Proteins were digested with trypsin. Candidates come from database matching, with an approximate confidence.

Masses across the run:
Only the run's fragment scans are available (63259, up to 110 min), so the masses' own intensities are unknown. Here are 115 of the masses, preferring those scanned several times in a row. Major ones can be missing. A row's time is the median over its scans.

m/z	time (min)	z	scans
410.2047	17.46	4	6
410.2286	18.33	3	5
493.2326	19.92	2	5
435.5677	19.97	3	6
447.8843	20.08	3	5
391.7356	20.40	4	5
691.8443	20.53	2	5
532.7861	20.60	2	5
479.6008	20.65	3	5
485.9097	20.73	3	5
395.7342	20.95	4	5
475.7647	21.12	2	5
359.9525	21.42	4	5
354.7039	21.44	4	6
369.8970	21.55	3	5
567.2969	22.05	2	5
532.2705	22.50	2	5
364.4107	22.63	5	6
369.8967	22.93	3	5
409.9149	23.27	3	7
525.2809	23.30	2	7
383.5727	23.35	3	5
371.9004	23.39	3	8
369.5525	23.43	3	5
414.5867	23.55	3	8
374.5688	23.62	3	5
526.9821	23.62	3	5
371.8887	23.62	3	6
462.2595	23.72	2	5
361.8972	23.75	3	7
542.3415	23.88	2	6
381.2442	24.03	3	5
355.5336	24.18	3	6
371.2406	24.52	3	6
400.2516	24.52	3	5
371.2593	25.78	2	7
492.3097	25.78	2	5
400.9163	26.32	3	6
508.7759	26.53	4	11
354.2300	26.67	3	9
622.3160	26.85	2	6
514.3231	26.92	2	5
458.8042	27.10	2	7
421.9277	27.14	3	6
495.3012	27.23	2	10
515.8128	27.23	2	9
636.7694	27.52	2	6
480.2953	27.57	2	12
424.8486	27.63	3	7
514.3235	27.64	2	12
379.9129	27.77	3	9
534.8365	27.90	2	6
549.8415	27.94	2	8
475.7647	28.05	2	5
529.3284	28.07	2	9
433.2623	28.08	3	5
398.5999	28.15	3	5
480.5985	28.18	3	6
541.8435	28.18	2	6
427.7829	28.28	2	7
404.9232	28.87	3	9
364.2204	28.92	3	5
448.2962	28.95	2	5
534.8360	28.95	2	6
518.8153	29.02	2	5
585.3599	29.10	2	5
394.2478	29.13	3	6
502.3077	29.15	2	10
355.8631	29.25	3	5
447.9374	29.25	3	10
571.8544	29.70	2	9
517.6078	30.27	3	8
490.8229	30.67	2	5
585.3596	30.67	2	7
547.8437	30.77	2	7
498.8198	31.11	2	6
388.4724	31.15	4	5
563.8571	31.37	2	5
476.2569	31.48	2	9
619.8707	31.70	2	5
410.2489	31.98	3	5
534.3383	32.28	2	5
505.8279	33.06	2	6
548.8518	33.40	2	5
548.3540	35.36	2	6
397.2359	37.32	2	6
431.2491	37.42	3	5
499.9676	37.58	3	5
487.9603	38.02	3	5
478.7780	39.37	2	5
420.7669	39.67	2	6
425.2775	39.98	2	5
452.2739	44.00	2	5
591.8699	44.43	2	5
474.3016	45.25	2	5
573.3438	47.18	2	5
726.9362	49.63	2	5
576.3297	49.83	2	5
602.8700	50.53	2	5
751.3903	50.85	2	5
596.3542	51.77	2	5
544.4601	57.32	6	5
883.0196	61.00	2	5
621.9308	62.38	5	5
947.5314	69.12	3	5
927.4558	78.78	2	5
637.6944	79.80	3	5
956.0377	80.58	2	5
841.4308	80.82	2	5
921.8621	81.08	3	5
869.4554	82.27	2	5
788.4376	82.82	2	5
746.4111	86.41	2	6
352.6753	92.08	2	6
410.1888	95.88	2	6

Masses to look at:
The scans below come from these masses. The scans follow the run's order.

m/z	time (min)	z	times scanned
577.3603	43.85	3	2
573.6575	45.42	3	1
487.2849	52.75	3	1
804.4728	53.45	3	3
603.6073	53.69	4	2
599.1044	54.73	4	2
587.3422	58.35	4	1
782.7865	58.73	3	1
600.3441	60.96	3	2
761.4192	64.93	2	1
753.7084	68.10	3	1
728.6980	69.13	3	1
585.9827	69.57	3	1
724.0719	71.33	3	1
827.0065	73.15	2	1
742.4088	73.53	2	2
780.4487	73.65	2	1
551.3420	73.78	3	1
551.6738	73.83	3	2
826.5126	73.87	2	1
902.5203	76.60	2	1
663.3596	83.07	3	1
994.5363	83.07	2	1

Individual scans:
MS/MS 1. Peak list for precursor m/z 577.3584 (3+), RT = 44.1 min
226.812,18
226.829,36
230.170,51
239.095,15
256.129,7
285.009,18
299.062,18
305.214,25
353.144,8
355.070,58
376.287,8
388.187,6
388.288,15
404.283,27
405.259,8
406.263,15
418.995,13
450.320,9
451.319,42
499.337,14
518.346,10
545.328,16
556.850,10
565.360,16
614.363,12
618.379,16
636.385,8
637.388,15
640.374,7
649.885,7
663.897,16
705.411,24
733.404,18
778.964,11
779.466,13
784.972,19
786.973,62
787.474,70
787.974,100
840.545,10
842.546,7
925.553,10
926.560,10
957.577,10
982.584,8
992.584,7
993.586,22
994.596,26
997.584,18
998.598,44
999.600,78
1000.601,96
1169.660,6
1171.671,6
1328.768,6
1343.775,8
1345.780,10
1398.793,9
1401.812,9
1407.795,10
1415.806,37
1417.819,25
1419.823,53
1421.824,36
Sequence: [+304.2071]-VVDDK[+304.2071]NK[+304.2071]
ID confidence: probable
Ions assigned: {"whole tag": 305.214, "a1": 376.287, "b1": 404.283, "y1": 451.319, "y3^2": 499.337, "y4^2": 556.850, "y2": 565.360, "y5^2": 614.363, "b3": 618.379, "b6^2": 640.374, "y6^2": 663.897, "a4": 705.411, "b4": 733.404}

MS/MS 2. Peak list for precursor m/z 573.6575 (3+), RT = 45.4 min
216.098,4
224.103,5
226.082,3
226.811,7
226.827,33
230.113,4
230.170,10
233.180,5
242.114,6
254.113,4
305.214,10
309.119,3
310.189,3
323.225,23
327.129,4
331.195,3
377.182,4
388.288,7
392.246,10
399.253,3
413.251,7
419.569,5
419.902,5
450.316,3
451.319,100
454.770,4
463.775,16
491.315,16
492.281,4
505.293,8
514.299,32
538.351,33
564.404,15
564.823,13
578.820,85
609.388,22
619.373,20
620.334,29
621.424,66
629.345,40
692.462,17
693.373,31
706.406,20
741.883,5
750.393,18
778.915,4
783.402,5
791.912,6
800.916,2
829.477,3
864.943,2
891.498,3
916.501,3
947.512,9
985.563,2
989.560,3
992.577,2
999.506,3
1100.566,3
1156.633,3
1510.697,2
Sequence: [+304.2071]-SVQSPSGYASK[+304.2071]
ID confidence: confident
Ions assigned: {"int PSG-H2O": 224.103, "int PSG": 242.114, "whole tag": 305.214, "b1": 392.246, "y1": 451.319, "b2": 491.315, "y2": 538.351, "y3": 609.388, "b3": 619.373, "b4": 706.406, "y5": 829.477, "y6": 916.501, "b7": 947.512}

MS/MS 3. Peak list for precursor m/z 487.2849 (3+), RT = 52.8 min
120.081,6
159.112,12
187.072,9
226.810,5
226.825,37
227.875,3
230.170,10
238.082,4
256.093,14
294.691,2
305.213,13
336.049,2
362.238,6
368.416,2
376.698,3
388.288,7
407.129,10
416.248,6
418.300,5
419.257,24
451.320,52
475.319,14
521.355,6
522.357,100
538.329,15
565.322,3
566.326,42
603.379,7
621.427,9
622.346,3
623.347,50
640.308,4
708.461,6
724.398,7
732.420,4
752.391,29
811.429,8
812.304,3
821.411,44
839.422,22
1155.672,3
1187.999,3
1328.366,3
Sequence: [+304.2071]-GGFGESVAK[+304.2071]
ID confidence: confident
Ions assigned: {"F immonium": 120.081, "int GE": 187.072, "whole tag": 305.213, "b1": 362.238, "b2": 419.257, "y1": 451.320, "y2": 522.357, "a3": 538.329, "b3": 566.326, "y3": 621.427, "b4": 623.347, "y4": 708.461, "a5": 724.398, "b5": 752.391, "a6": 811.429, "b6-H2O": 821.411, "b6": 839.422}

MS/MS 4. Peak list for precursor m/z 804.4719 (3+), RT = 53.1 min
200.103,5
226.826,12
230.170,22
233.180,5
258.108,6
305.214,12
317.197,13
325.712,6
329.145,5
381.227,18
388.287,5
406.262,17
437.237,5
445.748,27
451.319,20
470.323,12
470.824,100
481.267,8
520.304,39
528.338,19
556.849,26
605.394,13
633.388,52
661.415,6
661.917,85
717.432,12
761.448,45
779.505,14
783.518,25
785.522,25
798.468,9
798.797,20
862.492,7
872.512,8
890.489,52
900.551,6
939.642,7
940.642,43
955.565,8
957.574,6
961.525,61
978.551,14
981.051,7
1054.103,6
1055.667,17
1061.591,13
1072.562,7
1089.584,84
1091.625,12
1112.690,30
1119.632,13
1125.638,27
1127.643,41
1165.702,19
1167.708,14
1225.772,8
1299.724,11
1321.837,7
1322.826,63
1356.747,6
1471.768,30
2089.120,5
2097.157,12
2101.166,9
Sequence: [+304.2071]-TNLQEAQPLGN[+0.9840]GK[+304.2071]K[+304.2071]
ID confidence: confident
Ions assigned: {"int AQ": 200.103, "int QE": 258.108, "whole tag": 305.214, "int QEA": 329.145, "b1": 406.262, "y1": 451.319, "y3^2": 470.824, "b2": 520.304, "y4^2": 528.338, "y5^2": 556.849, "a3": 605.394, "b3": 633.388, "y7^2": 661.917, "y8-NH3^2": 717.432, "b4": 761.448, "p-H2O^3": 798.468, "p-NH3^3": 798.797, "a5": 862.492, "int PLGN[+0.9840]GK[+304.2071]": 872.512, "b5": 890.489, "y3": 940.642, "b6": 961.525, "b13^2": 981.051, "y4": 1055.667, "a7": 1061.591, "b7-NH3": 1072.562, "b7": 1089.584, "y5": 1112.690, "y6": 1225.772, "b9": 1299.724, "y7": 1322.826, "b10": 1356.747, "b11": 1471.768}

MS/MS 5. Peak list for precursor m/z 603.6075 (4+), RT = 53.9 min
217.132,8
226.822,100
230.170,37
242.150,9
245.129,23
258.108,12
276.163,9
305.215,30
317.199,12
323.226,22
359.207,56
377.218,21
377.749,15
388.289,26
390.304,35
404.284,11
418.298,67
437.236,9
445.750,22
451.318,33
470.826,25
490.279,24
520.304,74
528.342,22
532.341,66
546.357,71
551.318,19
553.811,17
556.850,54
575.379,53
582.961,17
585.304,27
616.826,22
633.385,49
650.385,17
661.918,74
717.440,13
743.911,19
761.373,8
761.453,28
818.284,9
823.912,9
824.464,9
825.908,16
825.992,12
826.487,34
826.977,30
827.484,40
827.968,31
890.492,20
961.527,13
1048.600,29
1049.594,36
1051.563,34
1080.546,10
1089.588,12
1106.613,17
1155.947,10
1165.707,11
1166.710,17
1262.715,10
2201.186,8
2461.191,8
Same neutral mass as scan 4, at another charge. Shared peaks include that scan's b5, b6, b7, y1, y3^2, y4^2, y5^2 and y7^2.
Sequence: [+304.2071]-TNLQEAQPLGN[+0.9840]GK[+304.2071]K[+304.2071]
ID confidence: confident
Ions assigned: {"whole tag": 305.215, "y1": 451.318, "y3^2": 470.826, "b2": 520.304, "y4^2": 528.342, "y5^2": 556.850, "b3": 633.385, "y7^2": 661.918, "y8-NH3^2": 717.440, "b4": 761.453, "y10^2": 825.992, "b5": 890.492, "b6": 961.527, "b7": 1089.588}

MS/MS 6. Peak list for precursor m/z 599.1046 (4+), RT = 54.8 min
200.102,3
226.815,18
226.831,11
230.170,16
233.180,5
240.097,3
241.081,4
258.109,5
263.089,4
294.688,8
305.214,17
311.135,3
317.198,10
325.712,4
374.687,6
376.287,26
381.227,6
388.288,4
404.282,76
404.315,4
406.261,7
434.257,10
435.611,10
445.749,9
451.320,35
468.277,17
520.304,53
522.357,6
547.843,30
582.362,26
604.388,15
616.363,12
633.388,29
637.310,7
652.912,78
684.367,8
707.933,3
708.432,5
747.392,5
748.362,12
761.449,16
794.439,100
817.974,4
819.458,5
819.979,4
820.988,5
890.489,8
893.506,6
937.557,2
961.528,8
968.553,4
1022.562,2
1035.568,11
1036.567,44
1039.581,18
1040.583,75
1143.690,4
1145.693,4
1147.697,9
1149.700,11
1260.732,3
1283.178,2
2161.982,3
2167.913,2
Relative to scan 4, this peptide measures about 18.00 Da lighter. Shared peaks include scan 4's b1, b2, b3, b4, b5, b6 and y1. Shifted by that mass, divided by the ion's charge: that scan's y5^2 to 547.843, y7^2 to 652.912.
Sequence: [+304.2071]-TNLQEAQPLGN[-17.0265]GK[+304.2071]K[+304.2071]
ID confidence: likely
Ions assigned: {"whole tag": 305.214, "b1": 406.261, "y7^3": 435.611, "y1": 451.320, "b2": 520.304, "y5^2": 547.843, "y6^2": 604.388, "b3-NH3": 616.363, "b3": 633.388, "y7^2": 652.912, "y8-NH3^2": 708.432, "b4": 761.449, "b5": 890.489, "y12^2": 937.557, "b6": 961.528}

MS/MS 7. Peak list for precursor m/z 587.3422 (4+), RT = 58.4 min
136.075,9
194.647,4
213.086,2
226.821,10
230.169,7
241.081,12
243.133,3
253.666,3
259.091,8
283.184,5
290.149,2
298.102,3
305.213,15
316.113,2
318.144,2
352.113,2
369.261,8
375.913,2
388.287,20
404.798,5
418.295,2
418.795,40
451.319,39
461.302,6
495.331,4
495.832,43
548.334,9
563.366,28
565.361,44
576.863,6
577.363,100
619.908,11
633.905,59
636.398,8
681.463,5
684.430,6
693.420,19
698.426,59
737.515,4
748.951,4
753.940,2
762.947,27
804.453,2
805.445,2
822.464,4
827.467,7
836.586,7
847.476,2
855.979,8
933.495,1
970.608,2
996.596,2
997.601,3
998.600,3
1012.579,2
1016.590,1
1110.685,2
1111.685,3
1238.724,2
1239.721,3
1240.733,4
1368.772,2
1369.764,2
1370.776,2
Sequence: [+304.2071]-K[+304.2071]VPGYLEEEGANK[+304.2071]
ID confidence: confident
Ions assigned: {"Y immonium": 136.075, "int EE-H2O": 241.081, "int LE": 243.133, "int EE": 259.091, "y2^2": 283.184, "int EEG-H2O": 298.102, "whole tag": 305.213, "int EEG": 316.113, "int PGY": 318.144, "b1^2": 369.261, "b2^2": 418.795, "y1": 451.319, "b4^2": 495.832, "y2-NH3": 548.334, "y2": 565.361, "b5^2": 577.363, "b6^2": 633.905, "y3": 636.398, "y4": 693.420, "b7^2": 698.426, "b1": 737.515, "b8-H2O^2": 753.940, "b8^2": 762.947, "y5-H2O": 804.453, "y5": 822.464, "b9^2": 827.467, "b2": 836.586, "b10^2": 855.979, "y6-H2O": 933.495}

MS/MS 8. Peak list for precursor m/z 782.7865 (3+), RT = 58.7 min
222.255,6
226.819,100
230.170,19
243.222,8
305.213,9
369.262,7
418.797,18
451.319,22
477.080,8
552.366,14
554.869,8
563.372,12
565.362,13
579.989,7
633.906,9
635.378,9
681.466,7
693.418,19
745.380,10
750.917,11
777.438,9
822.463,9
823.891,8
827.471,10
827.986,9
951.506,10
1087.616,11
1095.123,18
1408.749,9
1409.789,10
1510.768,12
The same neutral mass as scan 7, in a different charge state and at about the same time. The peaks in common include that scan's b1^2, b2^2, b6^2, b9^2, y1, y2, y4 and y5.
Sequence: [+304.2071]-K[+304.2071]VPGYLEEEGANK[+304.2071]
ID confidence: confident
Ions assigned: {"whole tag": 305.213, "b1^2": 369.262, "b2^2": 418.797, "y1": 451.319, "y2": 565.362, "b6^2": 633.906, "y4": 693.418, "y5": 822.463, "b9^2": 827.471, "y6": 951.506, "y11": 1510.768}

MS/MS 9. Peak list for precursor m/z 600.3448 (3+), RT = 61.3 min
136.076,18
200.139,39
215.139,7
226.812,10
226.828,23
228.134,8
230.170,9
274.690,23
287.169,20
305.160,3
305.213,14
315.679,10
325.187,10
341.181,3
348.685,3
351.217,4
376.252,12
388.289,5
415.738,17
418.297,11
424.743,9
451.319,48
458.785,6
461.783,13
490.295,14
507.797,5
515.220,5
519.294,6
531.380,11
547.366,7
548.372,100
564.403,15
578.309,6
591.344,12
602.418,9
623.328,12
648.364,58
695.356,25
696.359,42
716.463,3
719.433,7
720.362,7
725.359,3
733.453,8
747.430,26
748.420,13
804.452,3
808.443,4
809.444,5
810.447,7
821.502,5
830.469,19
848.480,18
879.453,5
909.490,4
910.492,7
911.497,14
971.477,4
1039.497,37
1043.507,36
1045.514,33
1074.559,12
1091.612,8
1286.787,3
Sequence: [+304.2071]-IIANDM[+15.9949]GAEIK[+304.2071]
ID confidence: probable
Ions assigned: {"whole tag": 305.213, "b1": 418.297, "y1": 451.319, "b2": 531.380, "y2": 564.403, "b3": 602.418, "b4": 716.463, "y5": 821.502}

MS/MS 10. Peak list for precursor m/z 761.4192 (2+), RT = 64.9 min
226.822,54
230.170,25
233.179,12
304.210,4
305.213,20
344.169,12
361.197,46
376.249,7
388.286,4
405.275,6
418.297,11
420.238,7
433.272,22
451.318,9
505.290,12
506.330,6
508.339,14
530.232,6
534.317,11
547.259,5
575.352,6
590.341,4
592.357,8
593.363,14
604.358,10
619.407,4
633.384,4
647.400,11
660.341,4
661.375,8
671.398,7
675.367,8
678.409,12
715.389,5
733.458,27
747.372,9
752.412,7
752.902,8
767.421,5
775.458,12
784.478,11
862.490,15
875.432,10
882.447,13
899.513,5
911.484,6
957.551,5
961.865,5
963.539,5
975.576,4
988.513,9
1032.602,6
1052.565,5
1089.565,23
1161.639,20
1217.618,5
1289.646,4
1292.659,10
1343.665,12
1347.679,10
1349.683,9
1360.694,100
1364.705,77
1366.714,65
Sequence: [+304.2071]-QTIQSLGEWR
ID confidence: confident
Ions assigned: {"whole tag": 305.213, "y2-NH3": 344.169, "y2": 361.197, "a1": 405.275, "b1": 433.272, "a2": 506.330, "y4-NH3": 530.232, "b2": 534.317, "y4": 547.259, "a3": 619.407, "b3": 647.400, "y5": 660.341, "y6": 747.372, "p-H2O^2": 752.412, "p-NH3^2": 752.902, "b4": 775.458, "b5": 862.490, "y7": 875.432, "b6-H2O": 957.551, "b6": 975.576, "y8": 988.513, "b7": 1032.602, "y9": 1089.565, "b8": 1161.639}

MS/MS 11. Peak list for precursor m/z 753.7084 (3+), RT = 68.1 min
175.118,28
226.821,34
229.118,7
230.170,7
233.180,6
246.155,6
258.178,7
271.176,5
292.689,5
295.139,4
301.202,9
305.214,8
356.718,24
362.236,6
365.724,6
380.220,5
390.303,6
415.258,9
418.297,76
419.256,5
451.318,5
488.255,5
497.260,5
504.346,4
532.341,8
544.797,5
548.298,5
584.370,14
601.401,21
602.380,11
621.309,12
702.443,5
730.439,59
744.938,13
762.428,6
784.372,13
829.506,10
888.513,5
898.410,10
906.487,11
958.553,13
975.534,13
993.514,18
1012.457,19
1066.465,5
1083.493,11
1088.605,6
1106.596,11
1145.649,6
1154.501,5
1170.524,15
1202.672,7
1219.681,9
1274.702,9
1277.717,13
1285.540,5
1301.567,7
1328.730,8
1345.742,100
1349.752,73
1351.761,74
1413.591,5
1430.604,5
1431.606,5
Sequence: [+304.2071]-LPSQVEMSANNYNNFAR
ID confidence: confident
Ions assigned: {"y1": 175.118, "y2": 246.155, "whole tag": 305.214, "a1": 390.303, "b1": 418.297, "b3-H2O": 584.370, "b3": 602.380, "y5": 621.309, "a4": 702.443, "b4": 730.439, "y6": 784.372, "b5": 829.506, "y7": 898.410, "b6": 958.553, "y8": 1012.457, "y9-NH3": 1066.465, "y9": 1083.493, "y10": 1170.524, "y11": 1301.567, "y12-NH3": 1413.591, "y12": 1430.604, "y12 iso1": 1431.606}
Likely co-fragmented peptide: [+304.2071]-GGISTGESILLR [z=2] - b2 419.256, b3 532.341, y5 601.401, y8 888.513, b7 906.487, b8 993.514, b9 1106.596, y11 1145.649, b10 1219.681

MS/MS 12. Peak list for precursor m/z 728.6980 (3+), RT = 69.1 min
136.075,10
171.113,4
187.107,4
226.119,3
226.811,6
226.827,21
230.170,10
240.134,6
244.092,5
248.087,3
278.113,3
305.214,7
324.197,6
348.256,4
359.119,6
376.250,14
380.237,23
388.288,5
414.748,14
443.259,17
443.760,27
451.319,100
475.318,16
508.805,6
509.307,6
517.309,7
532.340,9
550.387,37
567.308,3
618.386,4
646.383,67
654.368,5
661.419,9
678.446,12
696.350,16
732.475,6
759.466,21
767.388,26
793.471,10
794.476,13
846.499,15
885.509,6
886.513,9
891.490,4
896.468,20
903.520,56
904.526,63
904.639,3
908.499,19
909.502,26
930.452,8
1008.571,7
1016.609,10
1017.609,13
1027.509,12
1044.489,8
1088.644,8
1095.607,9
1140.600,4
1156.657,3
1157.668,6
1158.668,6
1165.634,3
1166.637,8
Sequence: [+304.2071]-DFEAYNLMGNAHTLQR
ID confidence: probable
Ions assigned: {"Y immonium": 136.075, "whole tag": 305.214, "y4": 517.309, "b2": 567.308, "y5": 654.368, "b3": 696.350, "b4": 767.388, "y8": 896.468, "b5": 930.452, "y9": 1027.509, "b6": 1044.489, "y10": 1140.600}

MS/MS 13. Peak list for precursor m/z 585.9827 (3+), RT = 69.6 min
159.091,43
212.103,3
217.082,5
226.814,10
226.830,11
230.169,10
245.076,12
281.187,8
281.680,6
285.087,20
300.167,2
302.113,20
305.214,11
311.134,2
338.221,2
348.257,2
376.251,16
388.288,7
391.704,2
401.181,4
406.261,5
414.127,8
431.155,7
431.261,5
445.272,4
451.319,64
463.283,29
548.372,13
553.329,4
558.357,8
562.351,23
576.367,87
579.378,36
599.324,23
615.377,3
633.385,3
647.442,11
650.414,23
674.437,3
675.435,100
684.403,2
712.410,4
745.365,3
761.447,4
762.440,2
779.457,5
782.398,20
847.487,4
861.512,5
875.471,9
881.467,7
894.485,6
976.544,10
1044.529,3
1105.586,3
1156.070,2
Sequence: [+304.2071]-TFNDVYIPNVNR
ID confidence: probable
Ions assigned: {"y5^2": 300.167, "whole tag": 305.214, "b1": 406.261, "b2": 553.329, "y5": 599.324, "y6": 712.410, "b4": 782.398, "y7": 875.471, "b5": 881.467, "b6": 1044.529}

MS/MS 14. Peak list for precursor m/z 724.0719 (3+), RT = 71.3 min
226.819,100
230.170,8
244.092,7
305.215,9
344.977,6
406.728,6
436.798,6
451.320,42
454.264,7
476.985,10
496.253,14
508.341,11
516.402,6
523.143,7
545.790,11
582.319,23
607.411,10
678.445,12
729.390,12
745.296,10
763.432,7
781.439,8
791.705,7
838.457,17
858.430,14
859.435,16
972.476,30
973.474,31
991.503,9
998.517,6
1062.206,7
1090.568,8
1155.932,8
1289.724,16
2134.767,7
Sequence: [+304.2071]-EQATQEVLM[+15.9949]AAAVGK[+304.2071]
ID confidence: probable
Ions assigned: {"whole tag": 305.215, "y1": 451.320, "y2": 508.341, "y3": 607.411, "y4": 678.445, "b6": 991.503, "b7": 1090.568}
Likely co-fragmented peptide: [+304.2071]-NYFENPM[+15.9949]IGSDQK[+304.2071] [z=3] - b2 582.319, b3 729.390, y4 781.439, y5 838.457, b4 858.430, b5 972.476

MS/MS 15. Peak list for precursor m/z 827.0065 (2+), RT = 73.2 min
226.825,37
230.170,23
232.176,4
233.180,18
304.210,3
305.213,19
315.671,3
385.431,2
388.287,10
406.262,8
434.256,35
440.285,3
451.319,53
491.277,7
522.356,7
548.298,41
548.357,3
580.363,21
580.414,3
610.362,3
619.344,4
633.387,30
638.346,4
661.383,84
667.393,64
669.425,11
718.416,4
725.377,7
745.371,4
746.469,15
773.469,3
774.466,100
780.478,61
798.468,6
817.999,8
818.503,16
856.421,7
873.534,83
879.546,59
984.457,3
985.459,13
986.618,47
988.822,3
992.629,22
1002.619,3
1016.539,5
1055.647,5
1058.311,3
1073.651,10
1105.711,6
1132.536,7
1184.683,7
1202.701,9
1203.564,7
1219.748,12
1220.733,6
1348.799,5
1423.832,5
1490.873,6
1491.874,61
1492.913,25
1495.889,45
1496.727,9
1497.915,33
Sequence: [+304.2071]-ENLIVLSEK[+304.2071]
ID confidence: confident
Ions assigned: {"whole tag": 305.213, "a1": 406.262, "b1": 434.256, "int NLIV": 440.285, "y1": 451.319, "b2": 548.298, "y2": 580.363, "a3": 633.387, "b3": 661.383, "y3": 667.393, "a4": 746.469, "b4": 774.466, "y4": 780.478, "p-H2O^2": 817.999, "b5": 873.534, "y5": 879.546, "b6": 986.618, "y6": 992.629, "b7-H2O": 1055.647, "b7": 1073.651, "y7": 1105.711, "b8-H2O": 1184.683, "b8": 1202.701, "y8": 1219.748}
Likely co-fragmented peptide: [+304.2071]-GEFSMEFAK[+304.2071] [z=2] - b2 491.277, y2 522.356, b3 638.346, y3 669.425, b4 725.377, y4 798.468, b5 856.421, b6 985.459, y6 1016.539, b8 1203.564

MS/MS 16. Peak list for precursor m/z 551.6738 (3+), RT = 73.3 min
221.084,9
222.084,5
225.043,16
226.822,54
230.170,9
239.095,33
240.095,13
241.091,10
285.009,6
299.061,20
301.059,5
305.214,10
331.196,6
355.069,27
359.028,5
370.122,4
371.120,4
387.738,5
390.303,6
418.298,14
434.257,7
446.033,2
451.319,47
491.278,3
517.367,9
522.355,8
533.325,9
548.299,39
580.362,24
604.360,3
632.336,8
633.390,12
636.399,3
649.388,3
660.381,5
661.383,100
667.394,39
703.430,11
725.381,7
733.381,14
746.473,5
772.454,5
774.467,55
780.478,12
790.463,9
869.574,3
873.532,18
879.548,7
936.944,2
The same neutral mass as scan 15, at another charge and at about the same time. Shared peaks include that scan's b3, b4, b5, y1, y2, y3, y4 and y5.
Sequence: [+304.2071]-ENLIVLSEK[+304.2071]
ID confidence: confident
Ions assigned: {"whole tag": 305.214, "b1": 434.257, "y1": 451.319, "b2": 548.299, "y2": 580.362, "a3": 633.390, "y3-H2O": 649.388, "b3": 661.383, "y3": 667.394, "a4": 746.473, "b4": 774.467, "y4": 780.478, "b5": 873.532, "y5": 879.548}

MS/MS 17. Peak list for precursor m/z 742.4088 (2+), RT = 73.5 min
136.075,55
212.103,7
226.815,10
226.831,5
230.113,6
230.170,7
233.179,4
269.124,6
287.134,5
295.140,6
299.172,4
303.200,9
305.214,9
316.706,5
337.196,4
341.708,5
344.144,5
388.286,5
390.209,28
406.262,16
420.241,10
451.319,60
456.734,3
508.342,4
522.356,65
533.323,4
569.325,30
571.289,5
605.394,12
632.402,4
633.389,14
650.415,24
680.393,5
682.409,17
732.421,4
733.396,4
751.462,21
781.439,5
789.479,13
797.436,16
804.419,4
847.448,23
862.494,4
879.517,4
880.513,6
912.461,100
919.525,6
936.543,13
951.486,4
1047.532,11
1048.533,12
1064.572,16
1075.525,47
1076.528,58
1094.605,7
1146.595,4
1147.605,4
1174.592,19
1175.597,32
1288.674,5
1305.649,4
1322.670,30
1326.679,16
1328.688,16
Sequence: [+304.2071]-DLFTVVDSQR
ID confidence: probable
Ions assigned: {"whole tag": 305.214, "y3": 390.209, "b1": 420.241, "b2": 533.323, "b3": 680.393, "p-H2O^2": 733.396, "b4": 781.439, "y7": 804.419, "b5-H2O": 862.494, "b5": 880.513, "y8": 951.486, "y9": 1064.572, "b7": 1094.605}
Likely co-fragmented peptide: [+304.2071]-TYLDDYVIGQTQAK[+304.2071] [z=3] - y1 451.319, y2 522.356, b2 569.325, y3 650.415, b3 682.409, y4 751.462, b4 797.436, y5 879.517, b5 912.461, y6 936.543, b6 1075.525, b7 1174.592

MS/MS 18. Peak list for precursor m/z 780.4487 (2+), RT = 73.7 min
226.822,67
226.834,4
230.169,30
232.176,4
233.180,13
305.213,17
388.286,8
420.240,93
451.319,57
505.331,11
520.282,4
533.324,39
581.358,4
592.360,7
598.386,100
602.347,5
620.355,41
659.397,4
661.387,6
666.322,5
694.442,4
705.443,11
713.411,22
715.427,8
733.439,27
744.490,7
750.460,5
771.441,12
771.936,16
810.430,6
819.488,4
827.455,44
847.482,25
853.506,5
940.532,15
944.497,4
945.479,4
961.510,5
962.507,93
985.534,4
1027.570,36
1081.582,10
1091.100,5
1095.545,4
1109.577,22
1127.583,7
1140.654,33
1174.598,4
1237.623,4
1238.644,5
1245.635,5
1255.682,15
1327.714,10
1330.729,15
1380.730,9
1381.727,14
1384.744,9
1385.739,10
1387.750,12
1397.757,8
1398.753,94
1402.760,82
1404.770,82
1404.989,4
Sequence: [+304.2071]-DISLNDFK[+304.2071]
ID confidence: confident
Ions assigned: {"whole tag": 305.213, "b1": 420.240, "y1": 451.319, "a2": 505.331, "b2": 533.324, "y2-NH3": 581.358, "a3": 592.360, "y2": 598.386, "b3-H2O": 602.347, "b3": 620.355, "a4": 705.443, "y3": 713.411, "b4-H2O": 715.427, "b4": 733.439, "p-H2O^2": 771.441, "p-NH3^2": 771.936, "y4-NH3": 810.430, "a5": 819.488, "y4": 827.455, "b5": 847.482, "y5": 940.532, "b6-H2O": 944.497, "b6-NH3": 945.479, "b6": 962.507, "y6": 1027.570, "a7": 1081.582, "b7": 1109.577, "y7": 1140.654}

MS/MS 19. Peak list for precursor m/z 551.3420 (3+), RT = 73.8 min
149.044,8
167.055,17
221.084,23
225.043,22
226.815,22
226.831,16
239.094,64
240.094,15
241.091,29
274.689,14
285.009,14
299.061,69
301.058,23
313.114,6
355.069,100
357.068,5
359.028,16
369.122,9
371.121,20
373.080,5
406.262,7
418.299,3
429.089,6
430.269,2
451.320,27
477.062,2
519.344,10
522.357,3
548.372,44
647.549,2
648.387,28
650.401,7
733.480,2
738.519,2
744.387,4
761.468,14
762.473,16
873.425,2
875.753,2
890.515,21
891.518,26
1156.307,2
Sequence: [+304.2071]-TIELEITPK[+304.2071]
ID confidence: confident
Ions assigned: {"y2^2": 274.689, "b1": 406.262, "y1": 451.320, "b2": 519.344, "y2": 548.372, "b3": 648.387, "a4": 733.480, "b4": 761.468, "b5": 890.515}

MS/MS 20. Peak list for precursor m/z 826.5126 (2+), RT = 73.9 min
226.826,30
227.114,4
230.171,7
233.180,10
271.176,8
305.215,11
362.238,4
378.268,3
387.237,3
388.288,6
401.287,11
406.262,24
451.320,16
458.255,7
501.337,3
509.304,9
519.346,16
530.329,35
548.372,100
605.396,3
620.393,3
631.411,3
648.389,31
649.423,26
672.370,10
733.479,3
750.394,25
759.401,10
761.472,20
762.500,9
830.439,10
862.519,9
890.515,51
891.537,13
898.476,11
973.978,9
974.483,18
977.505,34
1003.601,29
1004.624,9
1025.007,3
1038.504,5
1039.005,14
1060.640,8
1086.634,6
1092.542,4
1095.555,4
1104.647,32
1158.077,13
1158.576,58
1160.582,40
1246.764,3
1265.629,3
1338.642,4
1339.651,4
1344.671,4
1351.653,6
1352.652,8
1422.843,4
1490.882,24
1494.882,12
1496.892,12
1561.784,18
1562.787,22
Same neutral mass as scan 19, in a different charge state and at about the same time. Recurring here: scan 19's b1, b2, b3, b4, b5, y1 and y2.
Sequence: [+304.2071]-TIELEITPK[+304.2071]
ID confidence: confident
Ions assigned: {"whole tag": 305.215, "a1": 378.268, "b1": 406.262, "y1": 451.320, "b2-H2O": 501.337, "b2": 519.346, "y2": 548.372, "a3": 620.393, "y3-H2O": 631.411, "b3": 648.389, "y3": 649.423, "a4": 733.479, "b4": 761.472, "y4": 762.500, "a5": 862.519, "b5": 890.515, "b6": 1003.601, "y6": 1004.624, "b7-H2O": 1086.634, "b7": 1104.647, "y8": 1246.764}
Likely co-fragmented peptide: [+304.2071]-GFYSRPISATDFAGGDEIIR [z=3] - y3 401.287, b2 509.304, y4 530.329, b3 672.370, b4 759.401, y8 830.439, y9 977.505, y13 1351.653, y15 1561.784

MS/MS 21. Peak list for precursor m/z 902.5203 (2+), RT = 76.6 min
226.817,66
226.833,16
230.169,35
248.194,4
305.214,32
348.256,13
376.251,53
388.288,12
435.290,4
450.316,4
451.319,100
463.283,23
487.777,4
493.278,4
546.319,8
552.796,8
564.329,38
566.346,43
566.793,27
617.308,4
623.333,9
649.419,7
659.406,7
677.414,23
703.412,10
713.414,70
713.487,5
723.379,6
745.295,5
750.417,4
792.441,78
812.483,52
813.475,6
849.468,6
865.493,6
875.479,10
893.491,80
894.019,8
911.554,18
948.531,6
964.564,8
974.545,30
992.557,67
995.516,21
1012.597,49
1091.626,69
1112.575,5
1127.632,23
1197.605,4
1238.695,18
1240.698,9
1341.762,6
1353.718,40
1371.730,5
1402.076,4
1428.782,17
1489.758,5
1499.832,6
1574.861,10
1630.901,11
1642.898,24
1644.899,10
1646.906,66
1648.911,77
Sequence: [+304.2071]-ASTLDTVVFDK[+304.2071]
ID confidence: confident
Ions assigned: {"whole tag": 305.214, "a1": 348.256, "b1": 376.251, "a2": 435.290, "y1": 451.319, "b2": 463.283, "b3-H2O": 546.319, "b3": 564.329, "y2": 566.346, "a4": 649.419, "b4-H2O": 659.406, "b4": 677.414, "y3": 713.414, "b5": 792.441, "y4": 812.483, "a6": 865.493, "b6-H2O": 875.479, "b6": 893.491, "y5": 911.554, "a7": 964.564, "b7-H2O": 974.545, "b7": 992.557, "y6": 1012.597, "b8": 1091.626, "y7": 1127.632, "b9": 1238.695, "y8": 1240.698, "y9": 1341.762, "b10": 1353.718, "y10": 1428.782}

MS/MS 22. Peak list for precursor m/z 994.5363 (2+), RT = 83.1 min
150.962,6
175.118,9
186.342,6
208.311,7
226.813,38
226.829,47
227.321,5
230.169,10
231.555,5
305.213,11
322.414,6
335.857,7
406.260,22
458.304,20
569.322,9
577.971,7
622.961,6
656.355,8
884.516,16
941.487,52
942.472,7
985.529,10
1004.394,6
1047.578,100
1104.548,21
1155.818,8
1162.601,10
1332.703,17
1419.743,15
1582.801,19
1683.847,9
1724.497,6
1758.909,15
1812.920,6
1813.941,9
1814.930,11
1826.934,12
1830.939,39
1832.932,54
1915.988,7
Sequence: [+304.2071]-TYSGLDYPSLEAVIR
ID confidence: confident
Ions assigned: {"y1": 175.118, "whole tag": 305.213, "b1": 406.260, "y4": 458.304, "b2": 569.322, "b3": 656.355, "y8": 884.516, "b6": 941.487, "p-H2O^2": 985.529, "y9": 1047.578, "b7": 1104.548, "y10": 1162.601, "y12": 1332.703, "y13": 1419.743, "y14": 1582.801, "b14": 1813.941, "b14 iso1": 1814.930}

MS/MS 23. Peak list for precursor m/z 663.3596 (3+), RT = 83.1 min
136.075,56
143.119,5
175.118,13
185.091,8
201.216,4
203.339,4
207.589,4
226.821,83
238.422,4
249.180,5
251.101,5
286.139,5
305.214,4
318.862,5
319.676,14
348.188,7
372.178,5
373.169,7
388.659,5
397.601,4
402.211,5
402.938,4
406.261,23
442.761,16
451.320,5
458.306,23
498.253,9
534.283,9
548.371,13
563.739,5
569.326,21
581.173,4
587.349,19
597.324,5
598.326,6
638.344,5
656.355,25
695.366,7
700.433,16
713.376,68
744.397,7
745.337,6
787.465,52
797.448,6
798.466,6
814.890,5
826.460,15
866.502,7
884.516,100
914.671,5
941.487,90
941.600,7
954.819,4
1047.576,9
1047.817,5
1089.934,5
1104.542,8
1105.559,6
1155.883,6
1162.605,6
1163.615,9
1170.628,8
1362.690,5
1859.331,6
Same neutral mass as scan 22, in a different charge state and at about the same time. Recurring here: scan 22's b3, b6, b7, y1, y4, y8, y9 and y10.
Sequence: [+304.2071]-TYSGLDYPSLEAVIR
ID confidence: confident
Ions assigned: {"Y immonium": 136.075, "y1": 175.118, "int PS": 185.091, "int YS": 251.101, "int GLD": 286.139, "whole tag": 305.214, "int SGLD": 373.169, "b1": 406.261, "y8^2": 442.761, "y4": 458.306, "int PSLEA": 498.253, "b2": 569.326, "y5": 587.349, "int PSLEAV": 597.324, "y11^2": 638.344, "b3": 656.355, "b4-H2O": 695.366, "y6": 700.433, "b4": 713.376, "y7": 787.465, "a5": 798.466, "b5": 826.460, "y8-H2O": 866.502, "y8": 884.516, "b6": 941.487, "y9": 1047.576, "b7": 1104.542, "y10": 1162.605, "y10 iso1": 1163.615}

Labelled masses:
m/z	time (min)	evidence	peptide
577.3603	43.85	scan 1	[+304.2071]-VVDDK[+304.2071]NK[+304.2071]
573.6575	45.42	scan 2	[+304.2071]-SVQSPSGYASK[+304.2071]
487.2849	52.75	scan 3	[+304.2071]-GGFGESVAK[+304.2071]
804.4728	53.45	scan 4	[+304.2071]-TNLQEAQPLGN[+0.9840]GK[+304.2071]K[+304.2071]
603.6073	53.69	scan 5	[+304.2071]-TNLQEAQPLGN[+0.9840]GK[+304.2071]K[+304.2071]
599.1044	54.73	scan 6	[+304.2071]-TNLQEAQPLGN[-17.0265]GK[+304.2071]K[+304.2071] (uncertain)
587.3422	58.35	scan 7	[+304.2071]-K[+304.2071]VPGYLEEEGANK[+304.2071]
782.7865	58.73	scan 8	[+304.2071]-K[+304.2071]VPGYLEEEGANK[+304.2071]
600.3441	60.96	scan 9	[+304.2071]-IIANDM[+15.9949]GAEIK[+304.2071]
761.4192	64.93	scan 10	[+304.2071]-QTIQSLGEWR
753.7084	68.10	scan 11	[+304.2071]-LPSQVEMSANNYNNFAR
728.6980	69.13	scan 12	[+304.2071]-DFEAYNLMGNAHTLQR
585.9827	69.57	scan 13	[+304.2071]-TFNDVYIPNVNR
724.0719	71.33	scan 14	[+304.2071]-EQATQEVLM[+15.9949]AAAVGK[+304.2071]
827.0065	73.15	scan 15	[+304.2071]-ENLIVLSEK[+304.2071]
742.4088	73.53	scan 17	[+304.2071]-DLFTVVDSQR
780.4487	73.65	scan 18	[+304.2071]-DISLNDFK[+304.2071]
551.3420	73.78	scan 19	[+304.2071]-TIELEITPK[+304.2071]
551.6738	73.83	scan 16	[+304.2071]-ENLIVLSEK[+304.2071]
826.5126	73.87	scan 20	[+304.2071]-TIELEITPK[+304.2071]
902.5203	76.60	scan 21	[+304.2071]-ASTLDTVVFDK[+304.2071]
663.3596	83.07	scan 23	[+304.2071]-TYSGLDYPSLEAVIR
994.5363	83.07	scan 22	[+304.2071]-TYSGLDYPSLEAVIR